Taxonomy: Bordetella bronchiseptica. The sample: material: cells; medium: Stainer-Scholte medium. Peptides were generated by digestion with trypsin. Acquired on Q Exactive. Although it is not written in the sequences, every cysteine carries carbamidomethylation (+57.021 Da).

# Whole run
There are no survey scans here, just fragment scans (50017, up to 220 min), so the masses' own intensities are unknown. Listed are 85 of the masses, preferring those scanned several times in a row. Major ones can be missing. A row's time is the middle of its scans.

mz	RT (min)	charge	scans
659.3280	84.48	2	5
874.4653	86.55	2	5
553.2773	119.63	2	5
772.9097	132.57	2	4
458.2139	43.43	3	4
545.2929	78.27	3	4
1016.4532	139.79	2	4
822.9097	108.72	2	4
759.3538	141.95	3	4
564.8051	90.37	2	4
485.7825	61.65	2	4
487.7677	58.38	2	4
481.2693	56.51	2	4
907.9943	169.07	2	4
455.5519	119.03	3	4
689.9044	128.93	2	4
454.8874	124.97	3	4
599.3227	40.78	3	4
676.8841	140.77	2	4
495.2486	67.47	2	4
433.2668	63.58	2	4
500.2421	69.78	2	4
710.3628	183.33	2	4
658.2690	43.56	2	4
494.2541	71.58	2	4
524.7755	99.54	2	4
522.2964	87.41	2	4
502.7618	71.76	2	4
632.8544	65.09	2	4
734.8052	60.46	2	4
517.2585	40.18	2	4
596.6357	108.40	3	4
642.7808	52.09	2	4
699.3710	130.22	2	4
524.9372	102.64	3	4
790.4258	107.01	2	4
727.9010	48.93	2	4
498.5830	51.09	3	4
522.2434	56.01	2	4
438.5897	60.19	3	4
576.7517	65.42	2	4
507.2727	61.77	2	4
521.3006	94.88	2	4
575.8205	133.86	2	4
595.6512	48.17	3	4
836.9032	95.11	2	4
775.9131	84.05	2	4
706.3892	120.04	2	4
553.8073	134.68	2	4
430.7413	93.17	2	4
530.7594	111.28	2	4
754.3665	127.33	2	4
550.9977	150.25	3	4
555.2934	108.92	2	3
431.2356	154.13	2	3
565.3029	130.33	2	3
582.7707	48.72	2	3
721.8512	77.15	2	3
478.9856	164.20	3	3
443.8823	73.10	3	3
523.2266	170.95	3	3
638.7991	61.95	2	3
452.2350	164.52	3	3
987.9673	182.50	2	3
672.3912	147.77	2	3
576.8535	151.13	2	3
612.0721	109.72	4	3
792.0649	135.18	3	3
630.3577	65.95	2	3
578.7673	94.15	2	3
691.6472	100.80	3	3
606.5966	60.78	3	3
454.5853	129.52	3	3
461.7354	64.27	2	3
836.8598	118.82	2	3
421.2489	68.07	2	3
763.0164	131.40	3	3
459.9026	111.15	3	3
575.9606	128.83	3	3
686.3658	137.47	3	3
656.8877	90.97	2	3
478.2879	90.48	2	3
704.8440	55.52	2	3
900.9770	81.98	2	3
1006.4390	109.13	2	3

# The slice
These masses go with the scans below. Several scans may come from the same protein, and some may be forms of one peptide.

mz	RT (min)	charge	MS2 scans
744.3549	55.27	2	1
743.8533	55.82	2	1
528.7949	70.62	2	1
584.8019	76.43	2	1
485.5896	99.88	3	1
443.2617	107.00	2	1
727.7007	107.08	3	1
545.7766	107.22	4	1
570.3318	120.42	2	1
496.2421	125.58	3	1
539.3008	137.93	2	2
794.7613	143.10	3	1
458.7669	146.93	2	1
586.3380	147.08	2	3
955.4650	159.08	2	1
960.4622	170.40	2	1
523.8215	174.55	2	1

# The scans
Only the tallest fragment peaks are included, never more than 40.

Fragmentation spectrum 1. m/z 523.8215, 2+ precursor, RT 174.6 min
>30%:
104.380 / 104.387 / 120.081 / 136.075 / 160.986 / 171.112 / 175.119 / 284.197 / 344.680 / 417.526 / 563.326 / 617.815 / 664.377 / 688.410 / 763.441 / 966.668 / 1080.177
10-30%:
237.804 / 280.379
Fragment matches: 120.081 (Imm-F) | 171.112 (b2+) | 175.119 (y1+) | 284.197 (b3+) | 563.326 (y5+) | 664.377 (y6+) | 763.441 (y7+)
Best match: LGLVTFAVAR
Assignment confidence: 99%
Other possibilities: none

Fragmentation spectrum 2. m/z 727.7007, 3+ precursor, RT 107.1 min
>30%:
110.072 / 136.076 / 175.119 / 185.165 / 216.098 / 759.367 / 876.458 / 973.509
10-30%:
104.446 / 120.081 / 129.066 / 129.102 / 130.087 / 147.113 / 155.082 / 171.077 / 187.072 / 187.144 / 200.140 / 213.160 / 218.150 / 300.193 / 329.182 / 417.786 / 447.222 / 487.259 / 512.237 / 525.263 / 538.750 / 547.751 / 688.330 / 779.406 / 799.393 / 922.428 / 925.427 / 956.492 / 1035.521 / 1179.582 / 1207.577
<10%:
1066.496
Fragment matches: 110.072 (Imm-H) | 120.081 (Imm-F) | 155.082 (internal PG) | 175.119 (y1+) | 216.098 (internal QS) | 487.259 (y9++) | 512.237 (b9++) | 538.750 (b10-H2O++) | 547.751 (b10++) | 779.406 (y7+) | 876.458 (y8+) | 956.492 (y9-NH3+) | 973.509 (y9+) | 1179.582 (a11+) | 1207.577 (b11+)
Best match: SRQPQSHDSALPPGFGTLER via the M+1 peak
Assignment confidence: 90%
Other possibilities: none

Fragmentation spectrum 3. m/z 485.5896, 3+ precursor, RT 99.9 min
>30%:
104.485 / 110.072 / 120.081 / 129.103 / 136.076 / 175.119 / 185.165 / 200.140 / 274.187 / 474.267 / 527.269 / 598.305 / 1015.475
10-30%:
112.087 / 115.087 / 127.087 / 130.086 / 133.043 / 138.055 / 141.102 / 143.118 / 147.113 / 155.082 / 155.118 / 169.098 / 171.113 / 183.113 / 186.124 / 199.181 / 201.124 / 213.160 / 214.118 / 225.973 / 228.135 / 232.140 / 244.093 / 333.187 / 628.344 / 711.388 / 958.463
Fragment matches: 110.072 (Imm-H) | 112.087 (Imm-R-NH3) | 133.043 (Imm-C(cam)) | 175.119 (y1+) | 185.165 (a2+) | 213.160 (b2+) | 232.140 (y2+) | 333.187 (y3+) | 527.269 (y5+) | 598.305 (y6+) | 711.388 (y7+) | 958.463 (y9+) | 1015.475 (y10+)
Best match: IVNIGSCLAGHTGR
Assignment confidence: 99%
Other possibilities: none

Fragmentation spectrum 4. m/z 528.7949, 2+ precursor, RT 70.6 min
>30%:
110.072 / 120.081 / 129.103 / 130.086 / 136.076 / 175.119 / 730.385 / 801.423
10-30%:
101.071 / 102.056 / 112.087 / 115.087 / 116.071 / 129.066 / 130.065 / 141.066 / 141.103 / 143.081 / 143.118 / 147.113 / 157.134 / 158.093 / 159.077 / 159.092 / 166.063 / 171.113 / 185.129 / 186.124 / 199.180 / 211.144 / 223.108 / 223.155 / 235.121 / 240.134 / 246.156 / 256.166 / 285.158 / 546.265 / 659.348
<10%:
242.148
Fragment matches: 101.071 (Imm-Q) | 112.087 (Imm-R-NH3) | 115.087 (a2+) | 143.081 (b2+) | 158.093 (y1-NH3+) | 175.119 (y1+) | 256.166 (b3+) | 546.265 (y4+) | 659.348 (y5+) | 730.385 (y6+) | 801.423 (y7+)
Best match: AAIAAIQQDR
Assignment confidence: 99%
Other possibilities: none

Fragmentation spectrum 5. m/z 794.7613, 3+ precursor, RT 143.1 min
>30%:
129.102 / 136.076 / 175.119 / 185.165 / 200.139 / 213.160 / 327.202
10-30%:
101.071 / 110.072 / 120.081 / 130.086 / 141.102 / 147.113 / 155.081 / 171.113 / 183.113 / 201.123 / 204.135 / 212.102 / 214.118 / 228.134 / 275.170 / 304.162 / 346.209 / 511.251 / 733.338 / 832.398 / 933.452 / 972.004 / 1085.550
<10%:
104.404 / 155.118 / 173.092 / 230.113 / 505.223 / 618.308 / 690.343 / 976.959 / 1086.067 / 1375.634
Fragment matches: 110.072 (Imm-H) | 129.102 (y1-H2O+) | 130.086 (y1-NH3+) | 136.076 (Imm-Y) | 147.113 (y1+) | 155.081 (internal PG) | 171.113 (internal IG) | 185.165 (a2+) | 200.139 (internal NI-CO) | 204.135 (y2+) | 213.160 (b2+) | 214.118 (internal VN) | 228.134 (internal NI) | 275.170 (y3+) | 327.202 (b3+) | 346.209 (y4+) | 972.004 (y20++) | 1085.550 (y22++)
Best match: IVNIGSCLAGHTGRPGVALYAAGK
Assignment confidence: 90%
Other possibilities: none

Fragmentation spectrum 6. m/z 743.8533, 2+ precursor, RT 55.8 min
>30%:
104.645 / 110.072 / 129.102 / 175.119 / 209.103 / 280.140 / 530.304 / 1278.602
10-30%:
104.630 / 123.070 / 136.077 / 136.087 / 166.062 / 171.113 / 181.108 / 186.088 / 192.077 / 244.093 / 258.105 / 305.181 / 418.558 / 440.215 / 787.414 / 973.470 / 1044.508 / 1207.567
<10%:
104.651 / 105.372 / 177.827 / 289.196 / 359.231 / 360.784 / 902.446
Fragment matches: 110.072 (Imm-H) | 136.077 (Imm-Y) | 175.119 (y1+) | 181.108 (a2+) | 186.088 (internal GQ) | 209.103 (b2+) | 244.093 (internal DAG) | 280.140 (b3+) | 530.304 (y5+) | 787.414 (y8+) | 973.470 (y10+) | 1044.508 (y11+) | 1207.567 (y12+) | 1278.602 (y13+)
Best match: AHAYAADAADAGQVR
Assignment confidence: 99%
Other possibilities: none

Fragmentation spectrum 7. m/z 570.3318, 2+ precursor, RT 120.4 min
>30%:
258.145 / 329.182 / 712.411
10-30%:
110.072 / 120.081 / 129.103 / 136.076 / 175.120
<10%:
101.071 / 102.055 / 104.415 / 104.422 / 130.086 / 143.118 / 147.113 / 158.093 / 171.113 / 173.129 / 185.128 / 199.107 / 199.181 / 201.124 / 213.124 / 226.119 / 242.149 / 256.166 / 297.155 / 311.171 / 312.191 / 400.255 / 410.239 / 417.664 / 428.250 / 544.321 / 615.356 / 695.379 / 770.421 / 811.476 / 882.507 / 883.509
Fragment matches: 101.071 (Imm-Q) | 143.118 (internal GL-CO) | 158.093 (y1-NH3+) | 171.113 (internal GL) | 175.120 (y1+) | 185.128 (internal LA) | 226.119 (internal PAG) | 242.149 (internal LQ) | 258.145 (b3+) | 297.155 (internal PAGA) | 311.171 (b4-H2O+) | 329.182 (b4+) | 400.255 (a5+) | 410.239 (b5-H2O+) | 428.250 (b5+) | 544.321 (y5+) | 615.356 (y6+) | 695.379 (y7-NH3+) | 712.411 (y7+) | 811.476 (y8+) | 882.507 (y9+) | 883.509 (y9+ 13C)
Best match: SGLAVPAGALQR
Assignment confidence: 99%
Other possibilities: none

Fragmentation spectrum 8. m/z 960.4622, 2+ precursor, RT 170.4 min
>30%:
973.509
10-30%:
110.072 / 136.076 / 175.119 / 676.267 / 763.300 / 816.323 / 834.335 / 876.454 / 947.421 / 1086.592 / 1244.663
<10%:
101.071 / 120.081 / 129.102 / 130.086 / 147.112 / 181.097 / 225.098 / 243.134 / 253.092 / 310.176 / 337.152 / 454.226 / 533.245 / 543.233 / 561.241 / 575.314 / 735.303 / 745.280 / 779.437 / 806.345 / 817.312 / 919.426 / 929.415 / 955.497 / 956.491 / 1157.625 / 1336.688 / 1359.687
Fragment matches: 101.071 (Imm-Q) | 110.072 (Imm-H) | 120.081 (Imm-F) | 175.119 (y1+) | 181.097 (a2+) | 225.098 (internal SH) | 243.134 (internal LE) | 253.092 (internal HD) | 337.152 (b3+) | 533.245 (a5+) | 543.233 (b5-H2O+) | 561.241 (b5+) | 575.314 (y5+) | 676.267 (b6+) | 735.303 (a7+) | 763.300 (b7+) | 806.345 (a8+) | 816.323 (b8-H2O+) | 817.312 (b8-NH3+) | 834.335 (b8+) | 876.454 (y8+) | 919.426 (a9+) | 929.415 (b9-H2O+) | 947.421 (b9+) | 955.497 (y9-H2O+) | 956.491 (y9-NH3+) | 973.509 (y9+) | 1086.592 (y10+) | 1157.625 (y11+) | 1244.663 (y12+) | 1359.687 (y13+)
Best match: (pyro)-QPQSHDSALPPGFGTLER
Assignment confidence: 99%
Other possibilities: none

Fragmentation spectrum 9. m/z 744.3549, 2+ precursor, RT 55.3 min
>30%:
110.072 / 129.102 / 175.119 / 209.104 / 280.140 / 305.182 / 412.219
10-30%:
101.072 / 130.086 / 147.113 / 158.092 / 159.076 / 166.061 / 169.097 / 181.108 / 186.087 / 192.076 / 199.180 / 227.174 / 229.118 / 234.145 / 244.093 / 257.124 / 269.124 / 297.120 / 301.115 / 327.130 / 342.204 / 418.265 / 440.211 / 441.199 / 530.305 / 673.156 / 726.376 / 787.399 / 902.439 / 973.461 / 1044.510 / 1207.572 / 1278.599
Fragment matches: 101.072 (Imm-Q) | 110.072 (Imm-H) | 158.092 (y1-NH3+) | 175.119 (y1+) | 181.108 (a2+) | 186.087 (internal GQ) | 209.104 (b2+) | 244.093 (internal DAG) | 257.124 (internal AGQ) | 280.140 (b3+) | 530.305 (y5+) | 787.399 (y8+) | 902.439 (y9+) | 973.461 (y10+) | 1044.510 (y11+) | 1207.572 (y12+) | 1278.599 (y13+)
Best match: AHAYAADAADAGQVR via the M+1 peak
Assignment confidence: 99%
Other possibilities: none

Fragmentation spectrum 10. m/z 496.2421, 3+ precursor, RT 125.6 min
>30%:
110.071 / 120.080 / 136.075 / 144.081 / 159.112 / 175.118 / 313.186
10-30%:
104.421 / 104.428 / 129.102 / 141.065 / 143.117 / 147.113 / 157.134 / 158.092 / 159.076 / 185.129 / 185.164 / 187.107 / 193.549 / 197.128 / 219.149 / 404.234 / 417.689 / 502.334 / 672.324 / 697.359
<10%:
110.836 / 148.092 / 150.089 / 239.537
Fragment matches: none made
Best match: unassigned

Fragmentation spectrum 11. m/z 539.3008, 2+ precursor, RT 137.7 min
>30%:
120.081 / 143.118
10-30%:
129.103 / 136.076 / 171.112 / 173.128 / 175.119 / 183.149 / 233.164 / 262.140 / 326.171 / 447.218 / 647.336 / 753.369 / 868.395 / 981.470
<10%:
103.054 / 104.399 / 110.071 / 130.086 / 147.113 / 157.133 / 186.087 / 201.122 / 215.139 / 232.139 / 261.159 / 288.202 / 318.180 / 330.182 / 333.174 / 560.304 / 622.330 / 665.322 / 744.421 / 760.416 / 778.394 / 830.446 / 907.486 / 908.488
Fragment matches: 129.103 (y1-H2O+) | 130.086 (y1-NH3+) | 136.076 (Imm-Y) | 147.113 (y1+) | 261.159 (y2+) | 318.180 (y3+) | 647.336 (b5+) | 760.416 (b6+)
Best match: QIEYLLGNK
Assignment confidence: 90%
Other possibilities: none

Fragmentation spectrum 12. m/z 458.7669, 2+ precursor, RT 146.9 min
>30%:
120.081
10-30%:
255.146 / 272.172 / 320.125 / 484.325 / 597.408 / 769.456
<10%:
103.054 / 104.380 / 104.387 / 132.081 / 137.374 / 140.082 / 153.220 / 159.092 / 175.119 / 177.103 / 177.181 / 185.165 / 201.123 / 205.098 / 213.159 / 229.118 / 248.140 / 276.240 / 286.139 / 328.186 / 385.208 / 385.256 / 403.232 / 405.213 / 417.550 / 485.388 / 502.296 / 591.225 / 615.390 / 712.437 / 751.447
Fragment matches: 120.081 (Imm-F) | 175.119 (y1+) | 177.103 (a2+) | 185.165 (internal IV-CO) | 201.123 (internal DI-CO) | 205.098 (b2+) | 213.159 (internal IV) | 229.118 (internal DI) | 255.146 (y2-NH3+) | 272.172 (y2+) | 286.139 (internal GDI) | 320.125 (b3+) | 328.186 (internal DIV) | 385.208 (internal GDIV) | 385.256 (y3+) | 484.325 (y4+) | 597.408 (y5+) | 712.437 (y6+) | 751.447 (y7-H2O+) | 769.456 (y7+)
Best match: FGDIVLPR
Assignment confidence: 99%
Other possibilities: none

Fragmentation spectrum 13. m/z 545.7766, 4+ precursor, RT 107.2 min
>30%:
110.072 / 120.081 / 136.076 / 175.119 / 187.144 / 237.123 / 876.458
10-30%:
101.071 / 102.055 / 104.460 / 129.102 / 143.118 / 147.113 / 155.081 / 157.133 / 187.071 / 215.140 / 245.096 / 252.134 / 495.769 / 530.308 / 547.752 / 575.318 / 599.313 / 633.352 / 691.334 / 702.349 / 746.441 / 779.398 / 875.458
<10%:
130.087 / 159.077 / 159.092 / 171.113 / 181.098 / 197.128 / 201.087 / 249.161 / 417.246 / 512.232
Compared with scan 8, the neutral mass is about 260.17 Da heavier. Shared peaks include that scan's y1+, y5+ and y8+.
Fragment matches: 101.071 (Imm-Q) | 102.055 (Imm-E) | 110.072 (Imm-H) | 120.081 (Imm-F) | 175.119 (y1+) | 252.134 (internal PPG) | 417.246 (y3+) | 512.232 (b9++) | 547.752 (b10++) | 575.318 (y5+) | 779.398 (y7+) | 876.458 (y8+)
Best match: SRQPQSHDSALPPGFGTLER
Assignment confidence: 90%
Other possibilities: none

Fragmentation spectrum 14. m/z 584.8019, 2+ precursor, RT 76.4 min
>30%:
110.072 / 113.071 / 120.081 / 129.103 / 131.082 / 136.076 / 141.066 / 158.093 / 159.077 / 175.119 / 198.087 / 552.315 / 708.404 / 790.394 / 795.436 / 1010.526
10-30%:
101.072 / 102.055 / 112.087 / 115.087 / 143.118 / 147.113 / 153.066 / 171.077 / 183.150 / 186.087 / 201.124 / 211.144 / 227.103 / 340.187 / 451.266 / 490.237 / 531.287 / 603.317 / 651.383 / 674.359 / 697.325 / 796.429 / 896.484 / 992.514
Fragment matches: 112.087 (Imm-R-NH3) | 131.082 (a2+) | 136.076 (Imm-Y) | 141.066 (b2-H2O+) | 158.093 (y1-NH3+) | 159.077 (b2+) | 175.119 (y1+) | 198.087 (b3-H2O+) | 201.124 (internal VT) | 451.266 (y3+) | 552.315 (y4+) | 651.383 (y5+) | 708.404 (y6+) | 795.436 (y7+) | 896.484 (y8+) | 992.514 (y10-H2O+) | 1010.526 (y10+)
Best match: GTGGTSGVTYLR
Assignment confidence: 99%
Other possibilities: none

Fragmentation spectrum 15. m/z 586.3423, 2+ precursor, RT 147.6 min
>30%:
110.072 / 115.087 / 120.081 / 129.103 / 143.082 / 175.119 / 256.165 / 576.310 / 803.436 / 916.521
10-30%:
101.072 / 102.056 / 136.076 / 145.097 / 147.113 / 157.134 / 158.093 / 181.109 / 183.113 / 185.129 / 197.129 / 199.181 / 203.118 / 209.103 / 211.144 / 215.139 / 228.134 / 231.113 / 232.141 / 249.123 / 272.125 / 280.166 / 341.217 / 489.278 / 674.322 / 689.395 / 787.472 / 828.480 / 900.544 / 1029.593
Fragment matches: 115.087 (a2+) | 143.082 (b2+) | 157.134 (internal AI-CO) | 158.093 (y1-NH3+) | 175.119 (y1+) | 185.129 (internal AI) | 228.134 (internal IN) | 232.141 (y2+) | 256.165 (b3+) | 341.217 (internal IIN) | 489.278 (y5+) | 576.310 (y6+) | 689.395 (y7+) | 803.436 (y8+) | 916.521 (y9+)
Best match: AAIINLSSVAGR
Assignment confidence: 99%
Other possibilities: none

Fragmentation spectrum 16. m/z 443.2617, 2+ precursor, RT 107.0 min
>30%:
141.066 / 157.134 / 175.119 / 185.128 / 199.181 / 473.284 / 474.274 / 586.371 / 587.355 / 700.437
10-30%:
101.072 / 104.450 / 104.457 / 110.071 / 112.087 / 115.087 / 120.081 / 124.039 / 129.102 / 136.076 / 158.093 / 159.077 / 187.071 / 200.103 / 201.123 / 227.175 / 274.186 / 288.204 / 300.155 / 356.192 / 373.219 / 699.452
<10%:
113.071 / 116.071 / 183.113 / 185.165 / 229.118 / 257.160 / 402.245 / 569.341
Fragment matches: 101.072 (Imm-Q) | 112.087 (Imm-R-NH3) | 158.093 (y1-NH3+) | 159.077 (a2+) | 175.119 (y1+) | 187.071 (b2+) | 257.160 (y2-NH3+) | 274.186 (y2+) | 300.155 (b3+) | 402.245 (y3+) | 473.284 (y4+) | 569.341 (y5-NH3+) | 586.371 (y5+) | 699.452 (y6+)
Best match: ADLLAQVR
Assignment confidence: 99%
Other possibilities: none

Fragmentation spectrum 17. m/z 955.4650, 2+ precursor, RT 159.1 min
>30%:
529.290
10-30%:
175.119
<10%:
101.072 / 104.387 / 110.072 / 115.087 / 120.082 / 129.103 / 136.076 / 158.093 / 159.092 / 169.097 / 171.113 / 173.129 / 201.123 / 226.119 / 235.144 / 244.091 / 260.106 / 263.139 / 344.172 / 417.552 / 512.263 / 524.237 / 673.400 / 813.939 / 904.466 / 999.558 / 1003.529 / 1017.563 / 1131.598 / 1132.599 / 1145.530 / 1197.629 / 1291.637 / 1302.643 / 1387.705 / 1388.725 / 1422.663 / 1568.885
Fragment matches: 101.072 (Imm-Q) | 158.093 (y1-NH3+) | 173.129 (a2+) | 175.119 (y1+) | 201.123 (b2+) | 673.400 (y6+) | 904.466 (y8+) | 999.558 (y9-H2O+) | 1017.563 (y9+) | 1131.598 (y10+) | 1132.599 (y10+ 13C) | 1422.663 (y12+)
Best match: SITGQCMNICAGVQTLR via the M+1 peak
Assignment confidence: 90%
Other possibilities: none

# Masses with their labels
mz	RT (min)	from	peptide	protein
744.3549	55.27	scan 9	AHAYAADAADAGQVR via the M+1 peak	KR domain protein (A0ABR4RB85)
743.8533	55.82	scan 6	AHAYAADAADAGQVR	KR domain protein (A0ABR4RB85)
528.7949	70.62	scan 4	AAIAAIQQDR	kynA
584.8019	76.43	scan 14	GTGGTSGVTYLR	kynA
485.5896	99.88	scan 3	IVNIGSCLAGHTGR	KR domain protein (A0ABR4RB85)
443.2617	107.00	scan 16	ADLLAQVR	kynA
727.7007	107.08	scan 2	SRQPQSHDSALPPGFGTLER via the M+1 peak	Pseudouridine synthase (A0ABR4R904)
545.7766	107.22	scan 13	SRQPQSHDSALPPGFGTLER	Pseudouridine synthase (A0ABR4R904)
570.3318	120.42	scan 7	SGLAVPAGALQR	kynA
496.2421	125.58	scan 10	unassigned	-
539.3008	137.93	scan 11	QIEYLLGNK	kynA
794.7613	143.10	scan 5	IVNIGSCLAGHTGRPGVALYAAGK	KR domain protein (A0ABR4RB85)
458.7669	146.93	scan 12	FGDIVLPR	Pseudouridine synthase (A0ABR4R904)
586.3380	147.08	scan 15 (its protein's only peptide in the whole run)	AAIINLSSVAGR	KR domain protein (A0ABR4R892) (rests on one peptide)
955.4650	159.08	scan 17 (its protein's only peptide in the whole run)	SITGQCMNICAGVQTLR via the M+1 peak	KR domain protein (A0ABR4R892) (rests on one peptide)
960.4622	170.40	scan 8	(pyro)-QPQSHDSALPPGFGTLER	Pseudouridine synthase (A0ABR4R904)
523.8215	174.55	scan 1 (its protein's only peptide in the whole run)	LGLVTFAVAR	Enoyl-CoA hydratase/isomerase family protein (A0ABR4R834) (rests on one peptide)

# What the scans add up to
- Scans 2, 8, 12 and 13: 3 peptides of Pseudouridine synthase (L490_3082, A0ABR4R904). These scans cover residues 320-327 and 364-383 of its 482 residues.
- Scans 3, 5, 6 and 9: 3 peptides of KR domain protein (L490_3963, A0ABR4RB85). These scans cover residues 62-76 and 140-163 of its 250 residues.
- Scans 4, 7, 11, 14 and 16: 5 peptides of Tryptophan 2,3-dioxygenase (kynA, Q7WHE8). These scans cover residues 73-82, 135-143, 155-162, 181-192 and 255-266 of its 284 residues.
- Scans 15 and 17: 2 peptides of KR domain protein (L490_1290, A0ABR4R892). These scans cover residues 135-146 and 244-260 of its 260 residues.